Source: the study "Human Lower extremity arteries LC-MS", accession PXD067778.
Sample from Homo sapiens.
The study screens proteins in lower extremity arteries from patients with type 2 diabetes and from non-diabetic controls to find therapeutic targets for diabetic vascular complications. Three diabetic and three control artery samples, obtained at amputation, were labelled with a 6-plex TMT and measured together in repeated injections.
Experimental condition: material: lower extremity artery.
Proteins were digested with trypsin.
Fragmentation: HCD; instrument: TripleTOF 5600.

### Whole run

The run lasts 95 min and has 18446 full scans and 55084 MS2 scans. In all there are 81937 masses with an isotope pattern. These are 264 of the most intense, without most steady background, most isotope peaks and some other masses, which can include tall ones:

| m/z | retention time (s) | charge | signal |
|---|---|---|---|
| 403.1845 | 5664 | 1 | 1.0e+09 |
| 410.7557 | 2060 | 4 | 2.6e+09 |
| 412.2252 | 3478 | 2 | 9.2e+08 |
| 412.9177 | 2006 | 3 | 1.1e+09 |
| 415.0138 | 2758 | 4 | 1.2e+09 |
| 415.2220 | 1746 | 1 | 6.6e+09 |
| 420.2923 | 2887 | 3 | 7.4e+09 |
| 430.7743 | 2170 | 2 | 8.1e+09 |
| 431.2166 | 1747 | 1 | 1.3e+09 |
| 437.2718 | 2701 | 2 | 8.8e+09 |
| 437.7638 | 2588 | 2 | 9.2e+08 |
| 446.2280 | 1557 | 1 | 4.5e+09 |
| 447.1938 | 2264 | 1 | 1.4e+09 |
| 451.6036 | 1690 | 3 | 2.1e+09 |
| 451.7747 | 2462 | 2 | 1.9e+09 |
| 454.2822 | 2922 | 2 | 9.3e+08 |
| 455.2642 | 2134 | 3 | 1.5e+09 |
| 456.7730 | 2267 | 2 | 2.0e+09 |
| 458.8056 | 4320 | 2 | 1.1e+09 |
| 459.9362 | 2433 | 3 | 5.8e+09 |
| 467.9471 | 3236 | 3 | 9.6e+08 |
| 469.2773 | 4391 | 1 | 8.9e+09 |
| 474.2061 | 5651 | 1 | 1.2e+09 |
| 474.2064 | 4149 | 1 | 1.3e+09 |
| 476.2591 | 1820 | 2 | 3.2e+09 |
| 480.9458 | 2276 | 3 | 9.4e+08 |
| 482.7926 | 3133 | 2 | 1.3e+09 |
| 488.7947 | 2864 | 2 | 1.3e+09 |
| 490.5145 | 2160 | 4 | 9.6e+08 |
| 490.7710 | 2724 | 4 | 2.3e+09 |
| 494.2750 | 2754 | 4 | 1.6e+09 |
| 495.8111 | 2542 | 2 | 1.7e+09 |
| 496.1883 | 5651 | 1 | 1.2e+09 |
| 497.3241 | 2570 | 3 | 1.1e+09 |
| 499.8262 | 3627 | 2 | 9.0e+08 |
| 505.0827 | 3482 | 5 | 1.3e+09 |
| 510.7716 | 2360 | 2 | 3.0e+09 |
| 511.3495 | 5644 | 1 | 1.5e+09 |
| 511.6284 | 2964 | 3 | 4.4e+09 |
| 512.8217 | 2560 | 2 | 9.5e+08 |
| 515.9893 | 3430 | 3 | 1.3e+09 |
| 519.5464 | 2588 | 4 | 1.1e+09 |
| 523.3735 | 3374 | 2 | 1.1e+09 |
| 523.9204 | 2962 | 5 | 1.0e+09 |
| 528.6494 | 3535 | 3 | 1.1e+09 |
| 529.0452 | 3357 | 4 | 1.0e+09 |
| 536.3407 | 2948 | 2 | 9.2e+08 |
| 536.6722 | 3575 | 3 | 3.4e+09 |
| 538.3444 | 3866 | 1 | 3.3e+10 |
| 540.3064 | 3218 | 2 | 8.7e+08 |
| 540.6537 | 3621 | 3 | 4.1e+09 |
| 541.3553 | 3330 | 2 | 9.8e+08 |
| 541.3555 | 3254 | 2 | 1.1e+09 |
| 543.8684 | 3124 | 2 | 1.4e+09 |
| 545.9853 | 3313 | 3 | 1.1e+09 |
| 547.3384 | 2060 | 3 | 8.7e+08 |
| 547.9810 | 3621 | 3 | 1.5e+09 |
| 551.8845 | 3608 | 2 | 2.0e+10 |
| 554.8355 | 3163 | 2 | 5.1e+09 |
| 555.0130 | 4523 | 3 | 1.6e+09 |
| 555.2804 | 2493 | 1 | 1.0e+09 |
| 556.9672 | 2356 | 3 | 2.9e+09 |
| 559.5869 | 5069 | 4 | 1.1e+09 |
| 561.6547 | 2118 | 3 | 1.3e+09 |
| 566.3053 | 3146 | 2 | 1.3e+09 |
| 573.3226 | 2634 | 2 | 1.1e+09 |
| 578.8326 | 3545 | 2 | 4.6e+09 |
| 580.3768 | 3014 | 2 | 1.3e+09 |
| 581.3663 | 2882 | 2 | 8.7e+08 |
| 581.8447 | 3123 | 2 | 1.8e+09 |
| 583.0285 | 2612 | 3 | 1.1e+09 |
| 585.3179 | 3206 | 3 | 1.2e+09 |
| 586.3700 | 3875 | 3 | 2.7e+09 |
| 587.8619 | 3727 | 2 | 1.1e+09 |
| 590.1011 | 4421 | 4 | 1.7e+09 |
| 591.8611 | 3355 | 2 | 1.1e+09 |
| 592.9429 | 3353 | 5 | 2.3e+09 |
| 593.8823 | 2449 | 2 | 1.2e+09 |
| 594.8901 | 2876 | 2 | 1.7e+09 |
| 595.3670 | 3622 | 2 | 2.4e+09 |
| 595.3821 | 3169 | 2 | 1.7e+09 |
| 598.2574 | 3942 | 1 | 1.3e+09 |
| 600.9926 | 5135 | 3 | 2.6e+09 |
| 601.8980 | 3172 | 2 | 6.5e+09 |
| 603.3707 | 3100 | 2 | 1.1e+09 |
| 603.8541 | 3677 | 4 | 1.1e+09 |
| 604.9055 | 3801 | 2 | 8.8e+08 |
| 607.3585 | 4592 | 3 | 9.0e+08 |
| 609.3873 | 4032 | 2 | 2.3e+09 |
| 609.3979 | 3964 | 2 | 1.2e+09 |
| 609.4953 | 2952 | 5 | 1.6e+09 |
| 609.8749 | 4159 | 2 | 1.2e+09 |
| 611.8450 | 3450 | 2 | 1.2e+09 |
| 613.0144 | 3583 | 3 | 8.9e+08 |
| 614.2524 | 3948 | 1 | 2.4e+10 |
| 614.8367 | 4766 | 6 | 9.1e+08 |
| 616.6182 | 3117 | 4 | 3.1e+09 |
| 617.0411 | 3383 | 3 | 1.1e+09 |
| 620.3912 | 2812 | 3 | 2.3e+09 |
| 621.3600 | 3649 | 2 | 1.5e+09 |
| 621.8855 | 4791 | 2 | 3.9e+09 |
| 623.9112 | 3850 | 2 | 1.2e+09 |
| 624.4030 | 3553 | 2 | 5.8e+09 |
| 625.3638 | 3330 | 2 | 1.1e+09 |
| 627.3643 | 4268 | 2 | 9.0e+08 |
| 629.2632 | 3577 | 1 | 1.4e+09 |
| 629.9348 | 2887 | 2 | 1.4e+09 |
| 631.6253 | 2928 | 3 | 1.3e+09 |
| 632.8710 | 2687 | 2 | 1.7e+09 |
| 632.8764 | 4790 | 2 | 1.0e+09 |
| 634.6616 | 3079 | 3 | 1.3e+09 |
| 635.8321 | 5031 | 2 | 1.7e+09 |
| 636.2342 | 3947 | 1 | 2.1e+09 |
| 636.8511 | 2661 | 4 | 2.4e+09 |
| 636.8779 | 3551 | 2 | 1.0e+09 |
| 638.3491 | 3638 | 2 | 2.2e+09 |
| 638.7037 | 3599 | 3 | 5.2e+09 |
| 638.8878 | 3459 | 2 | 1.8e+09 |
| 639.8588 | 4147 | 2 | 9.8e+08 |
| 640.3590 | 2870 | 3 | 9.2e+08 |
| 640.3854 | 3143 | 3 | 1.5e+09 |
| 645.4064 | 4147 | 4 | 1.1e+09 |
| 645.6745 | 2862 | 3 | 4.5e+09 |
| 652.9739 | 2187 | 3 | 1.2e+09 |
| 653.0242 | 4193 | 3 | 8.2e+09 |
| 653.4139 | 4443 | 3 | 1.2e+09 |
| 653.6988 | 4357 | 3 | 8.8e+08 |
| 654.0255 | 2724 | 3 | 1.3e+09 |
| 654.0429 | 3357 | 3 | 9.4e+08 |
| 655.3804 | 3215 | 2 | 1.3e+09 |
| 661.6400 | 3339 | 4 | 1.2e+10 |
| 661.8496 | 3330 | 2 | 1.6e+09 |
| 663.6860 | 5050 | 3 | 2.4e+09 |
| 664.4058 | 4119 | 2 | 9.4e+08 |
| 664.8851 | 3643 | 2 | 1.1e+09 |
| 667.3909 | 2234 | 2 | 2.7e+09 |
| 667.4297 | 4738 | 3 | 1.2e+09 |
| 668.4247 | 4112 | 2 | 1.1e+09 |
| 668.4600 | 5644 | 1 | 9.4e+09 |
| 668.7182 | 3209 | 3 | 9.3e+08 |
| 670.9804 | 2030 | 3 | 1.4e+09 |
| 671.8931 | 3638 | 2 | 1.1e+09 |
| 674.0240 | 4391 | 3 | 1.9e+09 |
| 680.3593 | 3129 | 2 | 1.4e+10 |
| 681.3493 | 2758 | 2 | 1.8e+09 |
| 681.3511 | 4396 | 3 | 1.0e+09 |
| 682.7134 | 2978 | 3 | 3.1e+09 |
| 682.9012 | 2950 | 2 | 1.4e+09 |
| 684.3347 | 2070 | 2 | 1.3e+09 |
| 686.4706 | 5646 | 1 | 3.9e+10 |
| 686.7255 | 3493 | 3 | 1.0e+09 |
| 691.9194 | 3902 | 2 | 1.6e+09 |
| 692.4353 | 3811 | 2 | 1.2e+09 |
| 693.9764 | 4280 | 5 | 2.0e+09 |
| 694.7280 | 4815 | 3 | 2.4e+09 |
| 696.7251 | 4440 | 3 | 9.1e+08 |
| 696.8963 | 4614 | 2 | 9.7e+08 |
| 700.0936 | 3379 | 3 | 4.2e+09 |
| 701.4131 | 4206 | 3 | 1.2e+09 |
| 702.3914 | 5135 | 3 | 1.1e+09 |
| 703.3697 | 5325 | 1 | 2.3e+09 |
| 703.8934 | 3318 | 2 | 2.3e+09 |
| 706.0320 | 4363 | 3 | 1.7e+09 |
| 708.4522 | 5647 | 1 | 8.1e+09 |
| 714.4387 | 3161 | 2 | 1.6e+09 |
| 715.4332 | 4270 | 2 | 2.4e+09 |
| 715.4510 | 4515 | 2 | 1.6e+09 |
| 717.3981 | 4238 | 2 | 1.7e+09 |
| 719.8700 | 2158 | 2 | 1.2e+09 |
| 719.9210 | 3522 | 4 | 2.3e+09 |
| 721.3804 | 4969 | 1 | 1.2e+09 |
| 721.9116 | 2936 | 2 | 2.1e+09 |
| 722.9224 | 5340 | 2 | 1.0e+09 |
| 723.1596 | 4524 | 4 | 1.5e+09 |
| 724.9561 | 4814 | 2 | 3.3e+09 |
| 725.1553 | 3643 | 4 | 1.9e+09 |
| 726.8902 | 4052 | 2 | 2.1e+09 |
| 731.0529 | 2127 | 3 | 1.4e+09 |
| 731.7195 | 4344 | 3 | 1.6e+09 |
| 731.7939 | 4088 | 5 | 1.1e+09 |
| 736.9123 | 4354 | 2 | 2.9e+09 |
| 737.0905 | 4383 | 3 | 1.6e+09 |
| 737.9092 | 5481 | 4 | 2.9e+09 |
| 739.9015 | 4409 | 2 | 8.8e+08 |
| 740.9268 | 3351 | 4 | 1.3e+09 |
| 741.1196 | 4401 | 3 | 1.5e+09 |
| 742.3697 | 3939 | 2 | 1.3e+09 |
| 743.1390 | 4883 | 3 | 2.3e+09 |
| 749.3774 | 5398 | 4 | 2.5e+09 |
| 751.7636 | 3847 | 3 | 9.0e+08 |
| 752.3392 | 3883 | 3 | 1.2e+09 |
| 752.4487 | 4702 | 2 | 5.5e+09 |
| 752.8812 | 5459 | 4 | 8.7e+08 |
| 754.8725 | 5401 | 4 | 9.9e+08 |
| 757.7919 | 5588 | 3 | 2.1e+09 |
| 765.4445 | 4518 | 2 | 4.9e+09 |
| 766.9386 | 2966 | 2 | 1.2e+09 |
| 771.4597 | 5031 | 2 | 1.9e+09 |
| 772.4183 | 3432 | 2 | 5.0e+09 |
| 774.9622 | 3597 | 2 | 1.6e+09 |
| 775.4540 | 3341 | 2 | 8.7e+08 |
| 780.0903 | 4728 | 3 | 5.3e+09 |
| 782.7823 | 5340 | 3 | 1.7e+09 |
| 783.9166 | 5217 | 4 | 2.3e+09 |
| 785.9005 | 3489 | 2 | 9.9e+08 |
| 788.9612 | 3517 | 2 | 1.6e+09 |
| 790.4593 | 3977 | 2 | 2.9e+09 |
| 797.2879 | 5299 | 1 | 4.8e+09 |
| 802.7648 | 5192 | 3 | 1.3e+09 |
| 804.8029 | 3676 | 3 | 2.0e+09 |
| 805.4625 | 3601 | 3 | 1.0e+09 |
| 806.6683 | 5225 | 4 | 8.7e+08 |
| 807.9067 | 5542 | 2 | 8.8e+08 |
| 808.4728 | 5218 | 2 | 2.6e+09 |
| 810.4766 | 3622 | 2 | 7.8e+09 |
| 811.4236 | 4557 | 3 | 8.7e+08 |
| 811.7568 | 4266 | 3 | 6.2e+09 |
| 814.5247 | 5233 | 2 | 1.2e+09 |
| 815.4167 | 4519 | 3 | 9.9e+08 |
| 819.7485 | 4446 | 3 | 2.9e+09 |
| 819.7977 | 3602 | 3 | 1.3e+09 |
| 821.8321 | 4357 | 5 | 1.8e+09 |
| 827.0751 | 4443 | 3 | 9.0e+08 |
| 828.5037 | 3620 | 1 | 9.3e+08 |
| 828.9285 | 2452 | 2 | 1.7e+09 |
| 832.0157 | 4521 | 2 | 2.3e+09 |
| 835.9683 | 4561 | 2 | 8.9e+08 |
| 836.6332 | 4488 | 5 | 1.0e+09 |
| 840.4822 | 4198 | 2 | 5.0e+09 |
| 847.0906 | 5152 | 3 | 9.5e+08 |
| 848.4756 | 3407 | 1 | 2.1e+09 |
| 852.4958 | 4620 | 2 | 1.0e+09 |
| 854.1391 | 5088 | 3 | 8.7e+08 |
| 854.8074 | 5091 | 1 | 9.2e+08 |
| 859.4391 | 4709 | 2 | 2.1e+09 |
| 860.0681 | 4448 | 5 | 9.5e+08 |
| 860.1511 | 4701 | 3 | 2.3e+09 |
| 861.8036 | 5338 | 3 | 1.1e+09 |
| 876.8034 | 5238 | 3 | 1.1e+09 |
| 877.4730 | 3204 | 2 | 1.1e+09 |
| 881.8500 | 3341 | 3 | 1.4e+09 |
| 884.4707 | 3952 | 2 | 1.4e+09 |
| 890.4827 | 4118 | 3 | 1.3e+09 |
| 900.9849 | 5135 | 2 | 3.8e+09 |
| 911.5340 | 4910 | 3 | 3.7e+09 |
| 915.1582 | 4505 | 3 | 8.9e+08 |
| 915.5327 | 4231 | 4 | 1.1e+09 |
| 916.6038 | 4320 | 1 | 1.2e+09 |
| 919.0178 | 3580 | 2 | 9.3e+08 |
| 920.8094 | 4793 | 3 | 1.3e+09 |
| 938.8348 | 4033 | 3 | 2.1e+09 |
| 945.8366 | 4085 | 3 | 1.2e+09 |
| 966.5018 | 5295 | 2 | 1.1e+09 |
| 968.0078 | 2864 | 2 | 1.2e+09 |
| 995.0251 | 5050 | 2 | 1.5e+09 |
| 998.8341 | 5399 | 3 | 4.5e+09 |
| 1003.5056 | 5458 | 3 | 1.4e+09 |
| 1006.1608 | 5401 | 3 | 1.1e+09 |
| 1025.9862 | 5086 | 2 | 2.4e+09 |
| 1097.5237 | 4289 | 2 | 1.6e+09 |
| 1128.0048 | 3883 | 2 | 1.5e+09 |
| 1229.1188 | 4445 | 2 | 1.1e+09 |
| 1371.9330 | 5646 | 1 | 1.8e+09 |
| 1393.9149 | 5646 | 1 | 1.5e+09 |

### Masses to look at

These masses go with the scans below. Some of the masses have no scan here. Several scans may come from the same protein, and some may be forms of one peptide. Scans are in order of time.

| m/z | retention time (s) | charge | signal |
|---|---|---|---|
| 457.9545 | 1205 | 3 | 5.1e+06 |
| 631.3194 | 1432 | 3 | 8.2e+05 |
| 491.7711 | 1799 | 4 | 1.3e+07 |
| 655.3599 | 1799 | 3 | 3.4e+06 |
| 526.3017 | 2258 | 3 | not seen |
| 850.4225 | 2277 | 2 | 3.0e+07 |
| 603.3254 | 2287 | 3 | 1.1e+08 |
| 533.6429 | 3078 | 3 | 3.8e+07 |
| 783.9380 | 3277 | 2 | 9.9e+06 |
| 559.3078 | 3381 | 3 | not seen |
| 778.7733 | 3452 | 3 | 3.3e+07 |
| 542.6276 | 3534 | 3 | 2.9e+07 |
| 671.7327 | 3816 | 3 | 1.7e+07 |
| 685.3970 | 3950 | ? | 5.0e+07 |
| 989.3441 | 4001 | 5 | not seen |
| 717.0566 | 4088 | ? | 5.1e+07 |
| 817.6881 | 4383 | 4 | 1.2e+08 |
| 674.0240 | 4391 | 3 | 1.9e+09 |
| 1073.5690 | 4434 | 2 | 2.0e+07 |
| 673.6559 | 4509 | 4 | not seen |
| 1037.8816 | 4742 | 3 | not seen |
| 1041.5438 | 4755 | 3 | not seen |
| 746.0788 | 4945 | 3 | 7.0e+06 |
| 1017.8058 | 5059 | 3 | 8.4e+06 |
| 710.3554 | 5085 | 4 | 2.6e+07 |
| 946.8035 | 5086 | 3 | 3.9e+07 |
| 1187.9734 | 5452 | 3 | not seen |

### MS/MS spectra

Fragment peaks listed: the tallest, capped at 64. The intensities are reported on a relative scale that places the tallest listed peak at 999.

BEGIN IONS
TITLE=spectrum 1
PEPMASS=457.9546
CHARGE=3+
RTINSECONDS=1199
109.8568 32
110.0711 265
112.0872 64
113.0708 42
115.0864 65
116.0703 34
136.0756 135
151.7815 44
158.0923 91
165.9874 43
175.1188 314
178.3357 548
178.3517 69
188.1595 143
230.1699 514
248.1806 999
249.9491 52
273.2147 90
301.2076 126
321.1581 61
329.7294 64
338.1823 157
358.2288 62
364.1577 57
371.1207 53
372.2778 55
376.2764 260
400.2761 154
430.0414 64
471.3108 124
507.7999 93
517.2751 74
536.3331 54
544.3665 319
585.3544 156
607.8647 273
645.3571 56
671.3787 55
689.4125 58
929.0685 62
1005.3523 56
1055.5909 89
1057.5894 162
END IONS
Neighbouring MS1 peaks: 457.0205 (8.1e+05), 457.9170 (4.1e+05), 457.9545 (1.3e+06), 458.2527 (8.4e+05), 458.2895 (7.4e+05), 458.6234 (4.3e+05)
Peptide call: (+229.16)-AVANSRPAK(+229.16) (0.85)
Assigned peaks:
- 112.0872: Imm-R-NH3
- 230.1699: whole tag
- 273.2147: a1
- 301.2076: b1
- 372.2778: a2
- 376.2764: y1
- 400.2761: b2
- 471.3108: b3
- 536.3331: y8 2+
- 544.3665: y3
- 585.3544: b4

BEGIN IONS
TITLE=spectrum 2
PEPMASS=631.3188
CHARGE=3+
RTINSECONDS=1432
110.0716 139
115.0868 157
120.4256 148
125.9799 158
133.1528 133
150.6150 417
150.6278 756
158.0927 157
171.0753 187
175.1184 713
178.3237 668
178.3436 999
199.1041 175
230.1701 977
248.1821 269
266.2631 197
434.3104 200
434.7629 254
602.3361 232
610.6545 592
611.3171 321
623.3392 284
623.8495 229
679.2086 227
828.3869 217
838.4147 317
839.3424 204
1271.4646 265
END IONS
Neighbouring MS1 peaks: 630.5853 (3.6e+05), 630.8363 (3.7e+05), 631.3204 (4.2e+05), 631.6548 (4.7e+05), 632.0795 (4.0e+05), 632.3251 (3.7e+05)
Peptide call: unassigned

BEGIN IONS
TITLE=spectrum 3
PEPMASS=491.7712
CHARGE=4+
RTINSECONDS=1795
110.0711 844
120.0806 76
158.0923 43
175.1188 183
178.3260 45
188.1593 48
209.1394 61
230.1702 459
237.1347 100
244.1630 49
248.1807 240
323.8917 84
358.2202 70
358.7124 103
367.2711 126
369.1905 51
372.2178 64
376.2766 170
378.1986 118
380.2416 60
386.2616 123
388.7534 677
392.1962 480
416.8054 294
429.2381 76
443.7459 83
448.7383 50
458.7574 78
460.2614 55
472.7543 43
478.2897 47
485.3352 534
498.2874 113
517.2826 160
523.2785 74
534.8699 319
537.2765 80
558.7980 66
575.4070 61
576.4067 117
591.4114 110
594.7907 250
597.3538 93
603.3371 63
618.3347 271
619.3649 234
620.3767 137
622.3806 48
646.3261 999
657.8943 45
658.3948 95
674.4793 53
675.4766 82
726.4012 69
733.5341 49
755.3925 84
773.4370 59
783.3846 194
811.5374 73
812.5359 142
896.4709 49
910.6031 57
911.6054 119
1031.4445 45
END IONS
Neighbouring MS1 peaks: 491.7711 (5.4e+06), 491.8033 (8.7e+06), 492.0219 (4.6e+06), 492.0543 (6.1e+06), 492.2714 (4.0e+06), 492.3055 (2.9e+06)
Peptide call: (+229.16)-REVENSEDPK(+229.16)FR (0.99)
Assigned peaks:
- 120.0806: Imm-F
- 158.0923: y1-NH3
- 175.1188: y1
- 230.1702: whole tag
- 372.2178: b4 2+
- 380.2416: y4-NH3 2+
- 388.7534: y4 2+
- 429.2381: b5 2+
- 472.7543: b6 2+
- 498.2874: b2-NH3
- 537.2765: b7 2+
- 594.7907: b8 2+
- 597.3538: b3-NH3
- 726.4012: b4-NH3
Further peaks fit a co-eluting peptide: (+229.16)-ETGEHLVHVK(+229.16)K(+229.16), 4+, precursor 491.80. Ions: y1 376.2766, b2 460.2614, b3 517.2826, b4 646.3261, y2 733.5341, b5 783.3846, b6 896.4709

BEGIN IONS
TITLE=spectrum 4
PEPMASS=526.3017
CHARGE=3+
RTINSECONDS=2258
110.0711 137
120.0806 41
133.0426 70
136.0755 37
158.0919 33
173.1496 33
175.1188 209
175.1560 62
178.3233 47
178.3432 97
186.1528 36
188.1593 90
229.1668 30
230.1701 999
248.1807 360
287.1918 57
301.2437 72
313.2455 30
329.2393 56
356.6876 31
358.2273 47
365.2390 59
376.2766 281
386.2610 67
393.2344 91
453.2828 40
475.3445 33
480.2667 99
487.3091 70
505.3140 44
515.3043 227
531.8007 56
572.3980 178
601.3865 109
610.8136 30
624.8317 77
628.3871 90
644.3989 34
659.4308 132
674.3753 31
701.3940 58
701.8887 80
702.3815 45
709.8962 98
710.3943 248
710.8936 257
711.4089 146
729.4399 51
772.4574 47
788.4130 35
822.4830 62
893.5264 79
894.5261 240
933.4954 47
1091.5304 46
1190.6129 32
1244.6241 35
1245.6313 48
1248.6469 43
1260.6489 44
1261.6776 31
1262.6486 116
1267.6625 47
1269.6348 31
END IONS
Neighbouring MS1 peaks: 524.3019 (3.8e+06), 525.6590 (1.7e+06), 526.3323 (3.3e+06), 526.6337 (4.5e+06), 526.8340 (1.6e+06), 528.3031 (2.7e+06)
Peptide call: (+229.16)-VGELC(+57.02)AGK(+229.16)ER (0.99)
Assigned peaks:
- 133.0426: Imm-C(cam)
- 158.0919: y1-NH3
- 175.1188: y1
- 230.1701: whole tag
- 301.2437: a1
- 329.2393: b1
- 386.2610: b2
- 487.3091: a3
- 515.3043: b3
- 531.8007: y7 2+
- 624.8317: y9 2+
- 628.3871: b4
- 644.3989: y3-NH3
- 701.8887: b9 2+
- 772.4574: y5-NH3
- 788.4130: b5
- 1248.6469: y9

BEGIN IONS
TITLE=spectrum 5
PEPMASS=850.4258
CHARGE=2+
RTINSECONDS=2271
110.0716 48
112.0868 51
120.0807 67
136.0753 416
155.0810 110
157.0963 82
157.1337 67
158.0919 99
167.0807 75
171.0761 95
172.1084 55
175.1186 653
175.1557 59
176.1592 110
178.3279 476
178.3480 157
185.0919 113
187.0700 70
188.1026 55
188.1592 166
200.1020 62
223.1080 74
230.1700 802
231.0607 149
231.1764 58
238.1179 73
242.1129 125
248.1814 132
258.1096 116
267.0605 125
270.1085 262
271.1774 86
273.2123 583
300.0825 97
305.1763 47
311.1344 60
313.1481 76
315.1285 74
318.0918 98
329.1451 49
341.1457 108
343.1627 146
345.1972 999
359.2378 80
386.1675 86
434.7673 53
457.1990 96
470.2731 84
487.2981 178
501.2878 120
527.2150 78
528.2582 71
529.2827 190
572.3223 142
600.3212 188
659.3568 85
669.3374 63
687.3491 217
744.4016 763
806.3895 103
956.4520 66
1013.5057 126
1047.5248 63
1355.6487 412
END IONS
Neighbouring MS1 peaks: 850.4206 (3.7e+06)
Peptide call: (+229.16)-DPSASPGDAGEQAIR (0.99)
Assigned peaks:
- 112.0868: Imm-R-NH3
- 155.0810: internal PG
- 157.0963: internal PS-CO
- 158.0919: y1-NH3
- 167.0807: internal PS-H2O
- 172.1084: internal QA-CO
- 175.1186: y1
- 185.0919: internal PS
- 187.0700: internal DA
- 200.1020: internal QA
- 230.1700: whole tag
- 242.1129: internal SPG
- 258.1096: internal EQ
- 270.1085: internal PGD
- 271.1774: y2-NH3
- 311.1344: internal EQA-H2O
- 313.1481: internal ASPG
- 315.1285: internal GEQ
- 329.1451: internal EQA
- 341.1457: internal PGDA
- 343.1627: internal PSAS
- 345.1972: b1
- 359.2378: y3
- 386.1675: internal AGEQ
- 470.2731: y4-NH3
- 487.2981: y4
- 501.2878: a3
- 529.2827: b3
- 572.3223: a4
- 600.3212: b4
- 659.3568: a5
- 669.3374: b5-H2O
- 687.3491: b5
- 744.4016: y7
- 956.4520: b8
- 1013.5057: y10
- 1355.6487: y14

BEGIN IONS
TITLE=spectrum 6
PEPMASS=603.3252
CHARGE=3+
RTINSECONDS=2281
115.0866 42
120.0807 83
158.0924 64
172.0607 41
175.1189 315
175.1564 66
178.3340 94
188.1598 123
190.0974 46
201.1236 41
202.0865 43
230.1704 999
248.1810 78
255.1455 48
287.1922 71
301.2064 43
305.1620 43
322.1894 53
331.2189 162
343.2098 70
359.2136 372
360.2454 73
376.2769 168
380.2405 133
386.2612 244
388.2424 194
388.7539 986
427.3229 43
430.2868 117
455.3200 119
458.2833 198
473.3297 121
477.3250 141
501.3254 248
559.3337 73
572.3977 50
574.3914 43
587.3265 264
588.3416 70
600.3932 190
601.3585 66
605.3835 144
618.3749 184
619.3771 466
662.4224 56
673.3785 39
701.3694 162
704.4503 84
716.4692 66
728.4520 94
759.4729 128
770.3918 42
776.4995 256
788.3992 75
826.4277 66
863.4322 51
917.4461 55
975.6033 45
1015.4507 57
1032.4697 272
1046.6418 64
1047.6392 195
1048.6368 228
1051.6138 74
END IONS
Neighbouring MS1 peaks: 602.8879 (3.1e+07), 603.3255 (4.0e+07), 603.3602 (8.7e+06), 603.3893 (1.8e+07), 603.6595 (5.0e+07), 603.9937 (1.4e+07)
Peptide call: (+229.16)-EVENSEDPK(+229.16)FR (0.99)
Assigned peaks:
- 120.0807: Imm-F
- 158.0924: y1-NH3
- 175.1189: y1
- 230.1704: whole tag
- 305.1620: y2-NH3
- 322.1894: y2
- 331.2189: a1
- 359.2136: b1
- 380.2405: y4-NH3 2+
- 388.7539: y4 2+
- 427.3229: internal PK(+229.16)-CO
- 430.2868: a2
- 455.3200: internal PK(+229.16)
- 458.2833: b2
- 559.3337: a3
- 587.3265: b3
- 662.4224: y3-NH3
- 673.3785: a4
- 701.3694: b4
- 759.4729: y4-NH3
- 770.3918: b5-H2O
- 776.4995: y4
- 788.3992: b5
- 917.4461: b6
- 1015.4507: b7-NH3
- 1032.4697: b7
Further peaks fit a co-eluting peptide: (+229.16)-GTLVQTK(+229.16), 2+, precursor 602.89. Ions: y1 376.2769, b2 388.2424, y2 477.3250, b3 501.3254, b4 600.3932, y3 605.3835, y4 704.4503, b5 728.4520

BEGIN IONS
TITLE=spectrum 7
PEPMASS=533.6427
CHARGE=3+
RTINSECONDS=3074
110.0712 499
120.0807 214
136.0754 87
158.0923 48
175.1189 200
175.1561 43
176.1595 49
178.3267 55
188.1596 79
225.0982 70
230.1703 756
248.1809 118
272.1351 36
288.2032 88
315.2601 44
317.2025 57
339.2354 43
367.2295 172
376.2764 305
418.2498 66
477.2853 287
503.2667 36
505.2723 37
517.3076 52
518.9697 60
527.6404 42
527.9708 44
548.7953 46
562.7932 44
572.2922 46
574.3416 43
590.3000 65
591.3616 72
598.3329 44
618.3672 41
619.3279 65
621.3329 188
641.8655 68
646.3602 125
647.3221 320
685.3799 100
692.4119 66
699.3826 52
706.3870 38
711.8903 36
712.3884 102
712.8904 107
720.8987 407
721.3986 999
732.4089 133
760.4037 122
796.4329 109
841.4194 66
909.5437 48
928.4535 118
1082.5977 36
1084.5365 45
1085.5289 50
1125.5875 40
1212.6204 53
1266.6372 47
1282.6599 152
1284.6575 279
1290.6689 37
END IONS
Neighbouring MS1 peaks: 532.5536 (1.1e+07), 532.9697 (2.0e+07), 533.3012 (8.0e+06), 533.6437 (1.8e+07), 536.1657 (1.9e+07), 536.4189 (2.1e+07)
Peptide call: none found

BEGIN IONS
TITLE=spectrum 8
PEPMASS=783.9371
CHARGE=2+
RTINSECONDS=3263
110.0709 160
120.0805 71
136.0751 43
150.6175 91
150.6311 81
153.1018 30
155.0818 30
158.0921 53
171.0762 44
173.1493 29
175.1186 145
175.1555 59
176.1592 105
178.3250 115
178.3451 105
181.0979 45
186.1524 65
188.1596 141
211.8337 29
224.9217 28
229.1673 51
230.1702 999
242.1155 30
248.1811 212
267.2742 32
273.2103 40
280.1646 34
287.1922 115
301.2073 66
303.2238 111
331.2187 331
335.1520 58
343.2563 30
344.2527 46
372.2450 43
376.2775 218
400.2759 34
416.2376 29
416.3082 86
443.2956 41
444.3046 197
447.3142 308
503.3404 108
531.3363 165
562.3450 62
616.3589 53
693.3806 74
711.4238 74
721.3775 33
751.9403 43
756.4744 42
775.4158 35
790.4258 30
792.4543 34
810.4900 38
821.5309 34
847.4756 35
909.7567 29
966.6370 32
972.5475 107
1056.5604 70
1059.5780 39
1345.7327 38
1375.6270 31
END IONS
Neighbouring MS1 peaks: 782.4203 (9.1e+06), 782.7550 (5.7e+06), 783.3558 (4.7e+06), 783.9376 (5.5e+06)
Peptide call: (+229.16)-TISPM(+15.99)VMDAK(+229.16) (0.99)
Assigned peaks:
- 230.1702: whole tag
- 303.2238: a1
- 331.2187: b1
- 376.2775: y1
- 416.3082: a2
- 444.3046: b2
- 447.3142: y2
- 503.3404: a3
- 531.3363: b3
- 562.3450: y3
- 693.3806: y4
- 711.4238: b5-CH4SO
- 751.9403: parent-CH4SO 2+
- 775.4158: b5
- 792.4543: y5
- 810.4900: b6-CH4SO
- 972.5475: y7-CH4SO
- 1056.5604: b8-CH4SO
- 1059.5780: y8-CH4SO

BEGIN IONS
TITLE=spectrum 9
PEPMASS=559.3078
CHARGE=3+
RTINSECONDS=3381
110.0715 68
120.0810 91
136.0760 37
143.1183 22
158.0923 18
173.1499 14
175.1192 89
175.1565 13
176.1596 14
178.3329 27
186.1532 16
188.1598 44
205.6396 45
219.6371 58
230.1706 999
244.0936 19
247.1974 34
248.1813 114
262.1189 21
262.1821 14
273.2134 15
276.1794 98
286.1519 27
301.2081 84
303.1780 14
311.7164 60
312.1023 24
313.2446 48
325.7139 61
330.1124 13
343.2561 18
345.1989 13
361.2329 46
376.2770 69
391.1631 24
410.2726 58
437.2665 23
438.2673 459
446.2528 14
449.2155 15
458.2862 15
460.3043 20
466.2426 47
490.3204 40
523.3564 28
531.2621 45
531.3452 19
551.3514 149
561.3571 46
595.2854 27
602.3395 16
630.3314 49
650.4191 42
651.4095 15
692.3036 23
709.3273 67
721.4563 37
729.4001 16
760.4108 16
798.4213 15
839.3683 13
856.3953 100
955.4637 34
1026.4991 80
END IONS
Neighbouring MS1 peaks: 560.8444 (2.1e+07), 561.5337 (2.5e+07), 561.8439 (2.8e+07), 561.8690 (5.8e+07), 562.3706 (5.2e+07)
Peptide call: (+229.16)-AHLVAVFNEYQR (0.99)
Assigned peaks:
- 110.0715: Imm-H
- 120.0810: Imm-F
- 136.0760: Imm-Y
- 158.0923: y1-NH3
- 175.1192: y1
- 219.6371: b2 2+
- 230.1706: whole tag
- 244.0936: internal NE
- 262.1189: internal FN
- 273.2134: a1
- 276.1794: b3 2+
- 286.1519: y2-NH3
- 301.2081: b1
- 303.1780: y2
- 325.7139: b4 2+
- 361.2329: b5 2+
- 391.1631: internal FNE
- 410.2726: a2
- 438.2673: b2
- 449.2155: y3-NH3
- 466.2426: y3
- 523.3564: a3
- 551.3514: b3
- 595.2854: y4
- 650.4191: b4
- 692.3036: y5-NH3
- 709.3273: y5
- 721.4563: b5
- 839.3683: y6-NH3
- 856.3953: y6
- 955.4637: y7
- 1026.4991: y8

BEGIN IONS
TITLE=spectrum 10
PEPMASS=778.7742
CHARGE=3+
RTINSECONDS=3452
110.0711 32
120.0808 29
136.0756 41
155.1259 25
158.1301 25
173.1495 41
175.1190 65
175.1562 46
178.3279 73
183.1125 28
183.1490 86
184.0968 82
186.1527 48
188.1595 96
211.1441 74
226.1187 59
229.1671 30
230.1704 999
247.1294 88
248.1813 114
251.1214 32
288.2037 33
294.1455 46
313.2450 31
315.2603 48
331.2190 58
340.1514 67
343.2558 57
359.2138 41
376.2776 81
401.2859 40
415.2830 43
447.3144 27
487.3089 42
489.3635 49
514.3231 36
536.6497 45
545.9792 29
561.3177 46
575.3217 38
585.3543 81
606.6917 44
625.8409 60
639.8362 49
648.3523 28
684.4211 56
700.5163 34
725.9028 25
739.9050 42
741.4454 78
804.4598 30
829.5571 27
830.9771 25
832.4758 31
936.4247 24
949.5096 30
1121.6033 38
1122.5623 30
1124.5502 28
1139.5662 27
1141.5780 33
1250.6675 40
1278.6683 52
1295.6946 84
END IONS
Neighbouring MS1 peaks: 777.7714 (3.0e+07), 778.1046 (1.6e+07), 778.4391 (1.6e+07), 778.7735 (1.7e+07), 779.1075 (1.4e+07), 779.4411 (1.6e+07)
Peptide call: (+229.16)-INNLTVSLEMEK(+229.16)ESLR (0.55)
Assigned peaks:
- 175.1190: y1
- 230.1704: whole tag
- 288.2037: y2
- 315.2603: a1
- 343.2558: b1
- 561.3177: y7 2+
- 625.8409: y8 2+
- 684.4211: b4
- 725.9028: y10 2+
- 1121.6033: y7
- 1250.6675: y8

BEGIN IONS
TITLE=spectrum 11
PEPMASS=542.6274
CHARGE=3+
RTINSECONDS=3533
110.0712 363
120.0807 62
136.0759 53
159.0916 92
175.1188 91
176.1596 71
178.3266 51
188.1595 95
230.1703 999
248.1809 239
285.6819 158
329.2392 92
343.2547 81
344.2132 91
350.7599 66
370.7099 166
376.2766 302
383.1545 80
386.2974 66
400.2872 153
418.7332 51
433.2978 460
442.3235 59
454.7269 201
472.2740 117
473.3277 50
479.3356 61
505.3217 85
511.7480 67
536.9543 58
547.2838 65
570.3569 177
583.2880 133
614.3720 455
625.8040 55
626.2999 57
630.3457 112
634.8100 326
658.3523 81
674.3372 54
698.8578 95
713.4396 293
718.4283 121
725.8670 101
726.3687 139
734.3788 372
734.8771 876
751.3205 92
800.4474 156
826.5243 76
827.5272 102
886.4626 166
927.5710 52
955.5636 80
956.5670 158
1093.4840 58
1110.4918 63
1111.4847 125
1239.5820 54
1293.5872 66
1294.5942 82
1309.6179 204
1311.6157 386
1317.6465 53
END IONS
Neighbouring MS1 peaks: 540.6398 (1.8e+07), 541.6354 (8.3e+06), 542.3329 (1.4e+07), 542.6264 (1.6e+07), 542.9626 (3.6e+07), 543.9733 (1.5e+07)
Peptide call: (+229.16)-NQWIDNVEK(+229.16) with a sodium ion in place of a proton (+21.982 Da); the site is not settled (0.40)
Assigned peaks:
- 159.0916: Imm-W
- 230.1703: whole tag
- 344.2132: b1
- 376.2766: y1
- 472.2740: b2
- 505.3217: y2
- 536.9543: parent-NH3 3+
- 658.3523: b3
- 718.4283: y4

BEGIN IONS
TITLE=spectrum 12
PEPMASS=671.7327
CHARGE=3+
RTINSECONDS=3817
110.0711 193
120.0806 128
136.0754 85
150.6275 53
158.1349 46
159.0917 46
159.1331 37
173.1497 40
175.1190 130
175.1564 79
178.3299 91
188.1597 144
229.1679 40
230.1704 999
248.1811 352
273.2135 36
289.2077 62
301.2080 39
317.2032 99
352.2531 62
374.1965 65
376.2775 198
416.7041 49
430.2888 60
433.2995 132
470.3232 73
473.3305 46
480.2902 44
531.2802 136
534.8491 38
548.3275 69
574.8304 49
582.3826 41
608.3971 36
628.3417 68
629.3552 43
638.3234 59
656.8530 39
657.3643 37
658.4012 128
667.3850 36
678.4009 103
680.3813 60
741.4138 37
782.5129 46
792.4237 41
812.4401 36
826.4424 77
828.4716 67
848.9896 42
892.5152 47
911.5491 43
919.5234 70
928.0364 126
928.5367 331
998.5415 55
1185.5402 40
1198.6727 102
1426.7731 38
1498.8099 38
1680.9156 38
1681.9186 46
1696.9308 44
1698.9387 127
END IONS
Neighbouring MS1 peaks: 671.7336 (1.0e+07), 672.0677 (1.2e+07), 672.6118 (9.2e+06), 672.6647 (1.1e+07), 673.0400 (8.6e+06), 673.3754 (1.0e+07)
Peptide call: (+229.16)-SLLDASEEAIK(+229.16)K(+229.16) + a sodium ion in place of a proton (+21.982 Da) (site open) (0.40)
Assigned peaks:
- 230.1704: whole tag
- 289.2077: a1
- 317.2032: b1
- 376.2775: y1
- 430.2888: b2
- 534.8491: y5 2+
- 658.4012: b4
- 678.4009: y8 2+

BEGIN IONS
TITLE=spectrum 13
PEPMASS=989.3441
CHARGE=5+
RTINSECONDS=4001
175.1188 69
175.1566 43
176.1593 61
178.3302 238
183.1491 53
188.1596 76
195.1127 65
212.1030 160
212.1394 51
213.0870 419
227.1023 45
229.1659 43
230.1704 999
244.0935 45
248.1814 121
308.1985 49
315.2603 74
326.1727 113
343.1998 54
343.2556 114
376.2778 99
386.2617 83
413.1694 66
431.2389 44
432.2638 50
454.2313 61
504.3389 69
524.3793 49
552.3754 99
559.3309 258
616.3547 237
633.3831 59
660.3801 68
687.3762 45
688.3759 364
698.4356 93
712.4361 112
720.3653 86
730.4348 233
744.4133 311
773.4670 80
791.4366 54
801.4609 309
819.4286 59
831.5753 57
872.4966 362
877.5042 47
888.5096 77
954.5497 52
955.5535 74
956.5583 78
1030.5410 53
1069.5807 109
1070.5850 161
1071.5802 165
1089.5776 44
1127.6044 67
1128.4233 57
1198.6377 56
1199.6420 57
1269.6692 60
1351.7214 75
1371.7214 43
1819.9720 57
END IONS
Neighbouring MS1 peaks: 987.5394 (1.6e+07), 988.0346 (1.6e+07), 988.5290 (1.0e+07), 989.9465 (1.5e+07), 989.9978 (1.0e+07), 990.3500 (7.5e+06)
Peptide call: (+229.16)-LTDELAPPK(+229.16)PPLPEGEVPPPRPPPPEEK(+229.16)DEEFPEQK(+229.16) (0.90)
Assigned peaks:
- 230.1704: whole tag
- 308.1985: internal PPL
- 315.2603: a1
- 326.1727: internal EVP
- 343.2556: b1
- 376.2778: y1
- 413.1694: internal PEGE
- 504.3389: y2
- 552.3754: internal PPK(+229.16)
- 559.3309: b3
- 616.3547: y3-NH3
- 633.3831: y3
- 660.3801: a4
- 688.3759: b4
- 712.4361: b9 2+
- 730.4348: y4
- 773.4670: a5
- 801.4609: b5
- 872.4966: b6
- 877.5042: y5
- 1030.5410: y13 2+
- 1127.6044: y15 2+

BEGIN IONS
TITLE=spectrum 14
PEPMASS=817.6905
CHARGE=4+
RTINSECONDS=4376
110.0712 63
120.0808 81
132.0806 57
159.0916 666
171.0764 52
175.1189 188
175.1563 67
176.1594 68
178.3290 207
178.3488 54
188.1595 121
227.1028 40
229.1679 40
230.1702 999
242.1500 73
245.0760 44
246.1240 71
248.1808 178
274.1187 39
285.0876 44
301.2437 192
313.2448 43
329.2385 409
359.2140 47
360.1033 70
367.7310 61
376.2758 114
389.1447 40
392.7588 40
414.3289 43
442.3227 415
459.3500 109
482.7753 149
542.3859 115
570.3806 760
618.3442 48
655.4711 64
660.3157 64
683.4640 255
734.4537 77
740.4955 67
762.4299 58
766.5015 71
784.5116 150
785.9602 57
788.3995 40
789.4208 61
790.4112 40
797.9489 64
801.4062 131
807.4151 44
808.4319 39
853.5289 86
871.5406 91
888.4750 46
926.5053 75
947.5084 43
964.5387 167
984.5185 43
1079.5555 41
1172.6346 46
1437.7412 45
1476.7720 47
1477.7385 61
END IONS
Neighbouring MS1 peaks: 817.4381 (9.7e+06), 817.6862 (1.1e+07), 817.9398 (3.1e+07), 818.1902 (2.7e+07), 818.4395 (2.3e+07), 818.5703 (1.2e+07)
Peptide call: (+229.16)-VLQLTSWDEDAWASK(+229.16)DTEAMK(+229.16)R (0.99)
Assigned peaks:
- 159.0916: Imm-W
- 175.1189: y1
- 230.1702: whole tag
- 242.1500: internal LQ
- 245.0760: internal DE
- 246.1240: internal SW-CO
- 274.1187: internal SW
- 301.2437: a1
- 329.2385: b1
- 359.2140: y4-NH3 2+
- 360.1033: internal DED
- 367.7310: y4 2+
- 389.1447: internal SWD
- 414.3289: a2
- 442.3227: b2
- 482.7753: y6 2+
- 542.3859: a3
- 570.3806: b3
- 655.4711: a4
- 683.4640: b4
- 734.4537: y4
- 762.4299: y9 2+
- 766.5015: b5-H2O
- 784.5116: b5
- 797.9489: y10 2+
- 853.5289: b6-H2O
- 871.5406: b6
- 926.5053: y12 2+
- 947.5084: y6-NH3
- 964.5387: y6
- 1079.5555: y7
- 1172.6346: b8

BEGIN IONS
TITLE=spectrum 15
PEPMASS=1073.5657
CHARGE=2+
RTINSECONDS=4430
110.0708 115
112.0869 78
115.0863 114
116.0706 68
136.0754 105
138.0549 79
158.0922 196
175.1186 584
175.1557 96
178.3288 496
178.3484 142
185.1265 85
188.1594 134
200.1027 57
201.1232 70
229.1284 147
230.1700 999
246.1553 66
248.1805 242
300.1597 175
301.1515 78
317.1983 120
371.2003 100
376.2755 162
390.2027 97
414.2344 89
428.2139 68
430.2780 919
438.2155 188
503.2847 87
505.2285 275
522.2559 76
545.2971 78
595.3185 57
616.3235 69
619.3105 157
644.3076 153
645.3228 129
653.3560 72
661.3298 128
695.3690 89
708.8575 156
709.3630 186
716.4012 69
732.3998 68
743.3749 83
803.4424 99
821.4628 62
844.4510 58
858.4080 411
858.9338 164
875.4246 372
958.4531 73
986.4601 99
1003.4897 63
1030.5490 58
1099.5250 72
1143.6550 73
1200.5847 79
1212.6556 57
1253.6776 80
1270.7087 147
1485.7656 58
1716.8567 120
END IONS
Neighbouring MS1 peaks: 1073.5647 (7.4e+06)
Peptide call: (+229.16)-C(+57.02)DRVDQLTAQ(+0.98)LADLAAR (0.45); else (+229.16)-C(+57.02)DRVDQLTAQLADLAAR selected as M+1 (0.30)
Either deamidation, or the instrument picked a heavier isotope.
Assigned peaks under the best match:
- 112.0869: Imm-R-NH3
- 158.0922: y1-NH3
- 175.1186: y1
- 229.1284: y2-NH3
- 230.1700: whole tag
- 246.1553: y2
- 317.1983: y3
- 390.2027: b1
- 414.2344: internal QLTA
- 430.2780: y4
- 505.2285: b2
- 545.2971: y5
- 644.3076: b3-NH3
- 661.3298: b3
- 709.3630: b10 2+
- 743.3749: b4-NH3
- 821.4628: y15 2+
- 858.4080: b5-NH3
- 858.9338: b13 2+
- 875.4246: b5
- 986.4601: b6-NH3
- 1003.4897: b6
- 1030.5490: y10
- 1099.5250: b7-NH3
- 1143.6550: y11
- 1200.5847: b8-NH3
- 1253.6776: y12-H2O
- 1485.7656: y14
- 1716.8567: b13

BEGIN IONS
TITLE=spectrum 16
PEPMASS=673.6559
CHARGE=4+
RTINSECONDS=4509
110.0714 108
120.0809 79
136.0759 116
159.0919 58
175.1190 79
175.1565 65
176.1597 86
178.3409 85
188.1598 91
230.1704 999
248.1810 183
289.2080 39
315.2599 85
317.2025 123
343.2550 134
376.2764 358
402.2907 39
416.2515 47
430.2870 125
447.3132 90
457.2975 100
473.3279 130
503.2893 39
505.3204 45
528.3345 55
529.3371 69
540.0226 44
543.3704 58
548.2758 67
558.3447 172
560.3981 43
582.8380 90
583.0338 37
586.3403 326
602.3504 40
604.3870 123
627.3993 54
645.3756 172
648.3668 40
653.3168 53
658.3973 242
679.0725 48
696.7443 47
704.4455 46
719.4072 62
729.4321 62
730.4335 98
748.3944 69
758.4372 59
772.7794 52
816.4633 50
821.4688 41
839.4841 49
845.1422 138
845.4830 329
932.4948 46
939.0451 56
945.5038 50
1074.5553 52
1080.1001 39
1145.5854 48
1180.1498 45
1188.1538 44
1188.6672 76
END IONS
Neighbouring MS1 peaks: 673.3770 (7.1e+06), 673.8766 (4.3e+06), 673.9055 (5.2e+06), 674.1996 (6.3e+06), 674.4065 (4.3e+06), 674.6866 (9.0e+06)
Peptide call: (+229.16)-SLLDASEEAIK(+229.16)K(+229.16)DLDK(+229.16) (0.99)
Assigned peaks:
- 230.1704: whole tag
- 289.2080: a1
- 317.2025: b1
- 376.2764: y1
- 402.2907: a2
- 430.2870: b2
- 540.0226: y8 3+
- 543.3704: b3
- 583.0338: y9 3+
- 604.3870: y3
- 658.3973: b4
- 696.7443: b13 3+
- 719.4072: y4
- 729.4321: b5
- 772.7794: b15 3+
- 816.4633: b6
- 945.5038: b7
- 1074.5553: b8
- 1145.5854: b9

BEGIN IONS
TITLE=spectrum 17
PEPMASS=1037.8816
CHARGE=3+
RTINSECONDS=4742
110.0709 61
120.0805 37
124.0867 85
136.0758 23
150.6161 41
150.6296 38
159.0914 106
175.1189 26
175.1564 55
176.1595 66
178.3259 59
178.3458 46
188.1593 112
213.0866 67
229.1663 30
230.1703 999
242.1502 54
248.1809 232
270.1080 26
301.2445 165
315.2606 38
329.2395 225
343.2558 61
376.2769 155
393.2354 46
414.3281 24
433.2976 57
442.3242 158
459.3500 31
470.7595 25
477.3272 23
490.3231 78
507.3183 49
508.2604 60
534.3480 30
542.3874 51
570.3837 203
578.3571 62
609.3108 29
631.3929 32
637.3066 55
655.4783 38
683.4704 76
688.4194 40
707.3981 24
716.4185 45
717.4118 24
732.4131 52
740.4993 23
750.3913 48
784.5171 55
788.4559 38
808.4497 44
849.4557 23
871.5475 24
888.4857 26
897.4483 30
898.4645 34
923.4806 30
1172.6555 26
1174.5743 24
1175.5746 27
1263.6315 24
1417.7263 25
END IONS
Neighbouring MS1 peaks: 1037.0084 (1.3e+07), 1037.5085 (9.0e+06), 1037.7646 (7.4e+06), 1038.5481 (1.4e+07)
Against scan 14, this peptide measures about 156.11 Da lighter. Shared peaks include scan 14's b1, b2, b3, b4, b5, b6 and b8. Shifted by that mass: that scan's y4 to 578.3571 (y3 here).
Peptide call: (+229.16)-VLQLTSWDEDAWASK(+229.16)DTEAMK(+229.16) (0.99)
Assigned peaks:
- 159.0914: Imm-W
- 230.1703: whole tag
- 301.2445: a1
- 329.2395: b1
- 376.2769: y1
- 414.3281: a2
- 442.3242: b2
- 507.3183: y2
- 542.3874: a3
- 570.3837: b3
- 578.3571: y3
- 683.4704: b4
- 707.3981: y4
- 784.5171: b5
- 808.4497: y5
- 871.5475: b6
- 923.4806: y6
- 1172.6555: b8

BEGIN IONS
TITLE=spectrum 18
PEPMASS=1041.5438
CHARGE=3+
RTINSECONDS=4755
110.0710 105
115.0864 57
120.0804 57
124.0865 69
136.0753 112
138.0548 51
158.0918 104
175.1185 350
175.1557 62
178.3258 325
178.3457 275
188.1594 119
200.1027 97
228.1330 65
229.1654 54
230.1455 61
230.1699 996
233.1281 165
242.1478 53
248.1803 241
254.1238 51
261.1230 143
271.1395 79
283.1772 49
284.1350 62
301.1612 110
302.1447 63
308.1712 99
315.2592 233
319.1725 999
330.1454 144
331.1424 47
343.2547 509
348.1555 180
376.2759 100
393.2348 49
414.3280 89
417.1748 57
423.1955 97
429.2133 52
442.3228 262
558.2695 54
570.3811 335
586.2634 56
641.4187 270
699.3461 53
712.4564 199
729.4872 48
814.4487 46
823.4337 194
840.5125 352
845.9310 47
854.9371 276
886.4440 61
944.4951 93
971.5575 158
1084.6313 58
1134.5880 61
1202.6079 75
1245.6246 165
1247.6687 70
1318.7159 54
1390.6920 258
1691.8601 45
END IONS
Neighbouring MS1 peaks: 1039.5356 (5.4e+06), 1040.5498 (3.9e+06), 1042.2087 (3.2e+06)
Peptide call: (+229.16)-LVQAAQMLQSDPYSVPARDYLIDGSR (0.90)
Assigned peaks:
- 136.0753: Imm-Y
- 158.0918: y1-NH3
- 175.1185: y1
- 200.1027: internal QA
- 228.1330: internal VQ
- 230.1699: whole tag
- 233.1281: internal PY-CO
- 242.1478: internal LQ
- 261.1230: internal PY
- 271.1395: internal QAA
- 301.1612: y3-H2O
- 302.1447: y3-NH3
- 315.2592: a1
- 319.1725: y3
- 330.1454: internal PYS-H2O
- 331.1424: internal AQM
- 343.2547: b1
- 348.1555: internal PYS
- 414.3280: a2
- 417.1748: y4-NH3
- 442.3228: b2
- 570.3811: b3
- 641.4187: b4
- 712.4564: b5
- 823.4337: y7
- 840.5125: b6
- 845.9310: y15-H2O 2+
- 854.9371: y15 2+
- 971.5575: b7
- 1084.6313: b8
- 1245.6246: y11-NH3
- 1390.6920: y25 2+

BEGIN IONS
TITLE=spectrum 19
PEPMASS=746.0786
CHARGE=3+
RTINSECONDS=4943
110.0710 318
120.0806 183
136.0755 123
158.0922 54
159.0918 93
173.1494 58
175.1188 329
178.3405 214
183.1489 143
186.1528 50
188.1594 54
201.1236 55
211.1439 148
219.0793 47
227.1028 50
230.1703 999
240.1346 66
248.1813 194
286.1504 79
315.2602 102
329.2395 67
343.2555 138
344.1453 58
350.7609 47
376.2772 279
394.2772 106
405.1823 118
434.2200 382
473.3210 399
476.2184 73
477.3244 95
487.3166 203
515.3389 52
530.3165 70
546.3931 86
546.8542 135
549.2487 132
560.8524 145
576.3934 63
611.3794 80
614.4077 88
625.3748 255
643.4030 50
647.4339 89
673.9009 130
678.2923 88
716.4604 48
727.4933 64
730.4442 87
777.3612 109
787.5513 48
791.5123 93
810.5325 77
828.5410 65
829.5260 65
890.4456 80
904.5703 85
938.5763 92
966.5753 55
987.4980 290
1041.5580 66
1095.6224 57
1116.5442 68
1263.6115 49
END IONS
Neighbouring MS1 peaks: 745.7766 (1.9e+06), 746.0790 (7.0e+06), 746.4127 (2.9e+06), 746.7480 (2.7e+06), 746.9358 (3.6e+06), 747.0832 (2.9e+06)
Peptide call: (+229.16)-LK(+229.16)SWFEPLVEDMQR (0.99)
Assigned peaks:
- 120.0806: Imm-F
- 158.0922: y1-NH3
- 159.0918: Imm-W
- 175.1188: y1
- 230.1703: whole tag
- 286.1504: y2-NH3
- 315.2602: a1
- 343.2555: b1
- 344.1453: internal VED
- 350.7609: b2 2+
- 394.2772: b3 2+
- 434.2200: y3
- 487.3166: b4 2+
- 549.2487: y4
- 560.8524: b5 2+
- 625.3748: b6 2+
- 673.9009: b7 2+
- 678.2923: y5
- 730.4442: b8 2+
- 777.3612: y6
- 787.5513: b3
- 890.4456: y7
- 987.4980: y8
- 1116.5442: y9
- 1263.6115: y10

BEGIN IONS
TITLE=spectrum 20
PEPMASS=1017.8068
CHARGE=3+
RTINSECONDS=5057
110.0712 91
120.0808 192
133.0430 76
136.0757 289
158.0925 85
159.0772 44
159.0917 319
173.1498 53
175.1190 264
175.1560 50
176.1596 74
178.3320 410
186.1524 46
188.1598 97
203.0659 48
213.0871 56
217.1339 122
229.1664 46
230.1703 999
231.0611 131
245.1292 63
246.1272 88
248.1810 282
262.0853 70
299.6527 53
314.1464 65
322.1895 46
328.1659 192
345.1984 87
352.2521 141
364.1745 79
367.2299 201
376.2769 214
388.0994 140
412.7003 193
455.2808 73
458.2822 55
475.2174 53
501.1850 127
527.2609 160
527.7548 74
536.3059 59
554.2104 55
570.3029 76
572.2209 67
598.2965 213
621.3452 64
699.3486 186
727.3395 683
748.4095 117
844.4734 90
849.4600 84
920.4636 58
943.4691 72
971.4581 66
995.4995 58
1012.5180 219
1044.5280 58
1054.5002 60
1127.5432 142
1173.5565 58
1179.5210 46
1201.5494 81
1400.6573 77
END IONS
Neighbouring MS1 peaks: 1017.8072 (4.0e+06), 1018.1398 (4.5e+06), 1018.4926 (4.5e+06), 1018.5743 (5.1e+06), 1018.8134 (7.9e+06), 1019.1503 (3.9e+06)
Peptide call: (+229.16)-HC(+57.02)AEPFTEYWTC(+57.02)IDYTGQQLFR (0.99)
Assigned peaks:
- 110.0712: Imm-H
- 120.0808: Imm-F
- 133.0430: Imm-C(cam)
- 136.0757: Imm-Y
- 158.0925: y1-NH3
- 159.0772: internal TG
- 159.0917: Imm-W
- 175.1190: y1
- 217.1339: internal PF-CO
- 230.1703: whole tag
- 245.1292: internal PF
- 262.0853: internal TC(+57.02)
- 299.6527: b3 2+
- 314.1464: internal GQQ
- 322.1895: y2
- 364.1745: b4 2+
- 367.2299: b1
- 412.7003: b5 2+
- 475.2174: internal EPFT
- 527.2609: b2
- 527.7548: b7-H2O 2+
- 570.3029: a3
- 598.2965: b3
- 699.3486: a4
- 727.3395: b4
- 748.4095: y6
- 849.4600: y7
- 943.4691: a6
- 971.4581: b6
- 995.4995: y8-NH3
- 1012.5180: y8
- 1054.5002: b7-H2O
- 1127.5432: y9
- 1173.5565: a8
- 1201.5494: b8
- 1400.6573: y11

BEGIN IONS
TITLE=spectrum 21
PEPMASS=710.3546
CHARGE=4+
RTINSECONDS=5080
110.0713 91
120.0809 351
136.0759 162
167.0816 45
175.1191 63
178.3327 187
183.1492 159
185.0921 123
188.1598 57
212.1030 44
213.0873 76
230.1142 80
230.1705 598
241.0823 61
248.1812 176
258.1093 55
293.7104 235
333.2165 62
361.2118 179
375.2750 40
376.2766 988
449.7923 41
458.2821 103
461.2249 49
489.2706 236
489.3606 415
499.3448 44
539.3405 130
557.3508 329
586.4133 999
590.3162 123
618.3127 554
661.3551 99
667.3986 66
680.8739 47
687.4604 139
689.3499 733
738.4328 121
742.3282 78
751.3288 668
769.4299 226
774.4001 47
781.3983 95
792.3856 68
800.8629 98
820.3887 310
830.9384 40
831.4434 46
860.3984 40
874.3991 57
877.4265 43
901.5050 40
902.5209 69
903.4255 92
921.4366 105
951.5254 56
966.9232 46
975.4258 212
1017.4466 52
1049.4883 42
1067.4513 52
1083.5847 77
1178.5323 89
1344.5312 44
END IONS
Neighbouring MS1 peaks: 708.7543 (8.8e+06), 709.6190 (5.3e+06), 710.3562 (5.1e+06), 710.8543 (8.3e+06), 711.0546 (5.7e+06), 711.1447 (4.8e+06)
Peptide call: (+229.16)-MQEAMTQEVSDVFSDTTTPIK(+229.16) and a sodium ion in place of a proton (+21.982 Da), position not fixed by the fragments (0.90)
Assigned peaks:
- 120.0809: Imm-F
- 212.1030: internal TQ-H2O
- 230.1142: internal TQ
- 230.1705: whole tag
- 258.1093: internal QE
- 293.7104: y3 2+
- 333.2165: a1
- 361.2118: b1
- 376.2766: y1
- 489.2706: b2
- 489.3606: y2
- 586.4133: y3
- 590.3162: a3
- 618.3127: b3
- 661.3551: a4
- 687.4604: y4
- 689.3499: b4
- 781.3983: y12 2+
- 820.3887: b5
- 830.9384: y13 2+
- 831.4434: y13 2+ 13C
- 903.4255: b6-H2O
- 921.4366: b6
- 1049.4883: b7
- 1178.5323: b8

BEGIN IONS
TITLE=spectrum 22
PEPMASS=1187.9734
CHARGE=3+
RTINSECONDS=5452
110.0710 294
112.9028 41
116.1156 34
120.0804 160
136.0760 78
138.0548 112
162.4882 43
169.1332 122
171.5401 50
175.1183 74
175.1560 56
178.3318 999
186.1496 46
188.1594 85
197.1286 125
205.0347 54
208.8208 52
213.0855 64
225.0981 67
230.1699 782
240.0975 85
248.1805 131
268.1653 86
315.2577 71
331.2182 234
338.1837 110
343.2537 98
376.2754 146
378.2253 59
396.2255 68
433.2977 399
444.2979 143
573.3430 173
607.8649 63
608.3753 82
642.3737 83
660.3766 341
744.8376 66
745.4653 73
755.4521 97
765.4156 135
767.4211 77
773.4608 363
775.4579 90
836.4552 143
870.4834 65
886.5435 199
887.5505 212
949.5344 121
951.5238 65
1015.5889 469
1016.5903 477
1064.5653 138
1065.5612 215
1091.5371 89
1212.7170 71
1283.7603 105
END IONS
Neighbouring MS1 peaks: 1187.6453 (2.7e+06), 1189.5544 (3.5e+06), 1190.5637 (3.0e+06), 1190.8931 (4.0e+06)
Peptide call: (+229.16)-TIESILEPVAQ(+0.98)QISHLVIMHEEGEVDGK(+229.16) selected as M+1 (0.35); else (+229.16)-TIESILEPVAQQ(+0.98)ISHLVIMHEEGEVDGK(+229.16) selected as M+1 (0.30); else (+229.16)-TIESILEPVAQQISHLVIMHEEGEVDGK(+229.16) selected as M+2 (0.25)
Either deamidation, or the instrument picked a heavier isotope.
Assigned peaks under the best match:
- 110.0710: Imm-H
- 230.1699: whole tag
- 268.1653: internal PVA
- 331.2182: b1
- 338.1837: internal ISH
- 376.2754: y1
- 433.2977: y2
- 444.2979: b2
- 573.3430: b3
- 660.3766: b4
- 745.4653: a5
- 755.4521: b5-H2O
- 773.4608: b5
- 886.5435: b6
- 887.5505: b6 13C
- 1015.5889: b7
- 1016.5903: b7 13C
- 1091.5371: y8

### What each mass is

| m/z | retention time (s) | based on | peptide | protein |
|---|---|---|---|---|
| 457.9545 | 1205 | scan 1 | (+229.16)-AVANSRPAK(+229.16) | VCL |
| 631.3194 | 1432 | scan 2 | unassigned | - |
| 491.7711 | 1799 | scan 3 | (+229.16)-REVENSEDPK(+229.16)FR | VCL |
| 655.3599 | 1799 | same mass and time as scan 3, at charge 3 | (+229.16)-REVENSEDPK(+229.16)FR | VCL |
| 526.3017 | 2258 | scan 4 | (+229.16)-VGELC(+57.02)AGK(+229.16)ER | VCL |
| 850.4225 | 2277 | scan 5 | (+229.16)-DPSASPGDAGEQAIR | VCL |
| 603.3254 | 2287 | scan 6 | (+229.16)-EVENSEDPK(+229.16)FR | VCL |
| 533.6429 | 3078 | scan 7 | unassigned | - |
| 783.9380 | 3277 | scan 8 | (+229.16)-TISPM(+15.99)VMDAK(+229.16) | VCL |
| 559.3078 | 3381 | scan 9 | (+229.16)-AHLVAVFNEYQR | ANXA11 |
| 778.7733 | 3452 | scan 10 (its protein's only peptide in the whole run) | (+229.16)-INNLTVSLEMEK(+229.16)ESLR (uncertain) | MMRN1, if the peptide is right (rests on one peptide) |
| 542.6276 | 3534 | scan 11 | (+229.16)-NQWIDNVEK(+229.16) plus a sodium ion in place of a proton (+21.982 Da), site not determined (only a guess) | VCL, if the peptide is right |
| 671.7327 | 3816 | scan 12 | (+229.16)-SLLDASEEAIK(+229.16)K(+229.16) with a sodium ion in place of a proton (+21.982 Da); the site is not settled (only a guess) | VCL, if the peptide is right |
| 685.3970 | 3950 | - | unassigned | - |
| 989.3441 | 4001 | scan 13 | (+229.16)-LTDELAPPK(+229.16)PPLPEGEVPPPRPPPPEEK(+229.16)DEEFPEQK(+229.16) | VCL |
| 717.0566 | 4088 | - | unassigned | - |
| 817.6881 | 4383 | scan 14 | (+229.16)-VLQLTSWDEDAWASK(+229.16)DTEAMK(+229.16)R | VCL |
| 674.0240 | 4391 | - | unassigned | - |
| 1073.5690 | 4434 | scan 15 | (+229.16)-C(+57.02)DRVDQLTAQ(+0.98)LADLAAR (only a guess) | VCL, if the peptide is right |
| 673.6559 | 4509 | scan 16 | (+229.16)-SLLDASEEAIK(+229.16)K(+229.16)DLDK(+229.16) | VCL |
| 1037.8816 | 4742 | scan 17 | (+229.16)-VLQLTSWDEDAWASK(+229.16)DTEAMK(+229.16) | VCL |
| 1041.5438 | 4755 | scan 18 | (+229.16)-LVQAAQMLQSDPYSVPARDYLIDGSR | VCL |
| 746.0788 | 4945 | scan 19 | (+229.16)-LK(+229.16)SWFEPLVEDMQR | APOE |
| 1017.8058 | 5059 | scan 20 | (+229.16)-HC(+57.02)AEPFTEYWTC(+57.02)IDYTGQQLFR | NDUFA8 |
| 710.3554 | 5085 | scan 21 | (+229.16)-MQEAMTQEVSDVFSDTTTPIK(+229.16) and a sodium ion in place of a proton (+21.982 Da), position not fixed by the fragments | VCL |
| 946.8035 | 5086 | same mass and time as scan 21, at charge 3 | (+229.16)-MQEAMTQEVSDVFSDTTTPIK(+229.16) plus a sodium ion in place of a proton (+21.982 Da), site not determined | VCL |
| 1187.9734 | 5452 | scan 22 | (+229.16)-TIESILEPVAQ(+0.98)QISHLVIMHEEGEVDGK(+229.16) selected as M+1 (uncertain) | VCL |

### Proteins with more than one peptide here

- Scans 1, 3, 4, 5, 6, 8, 13, 14, 16, 17, 18, 21 and 22: 13 peptides of Vinculin (VCL, P18206). These scans cover residues 8-35, 88-113, 247-268, 286-300, 309-318, 480-488, 587-607, 721-736, 769-780, 793-802 and 854-889 of its 1134 residues. Scans 11, 12 and 15 may belong here too.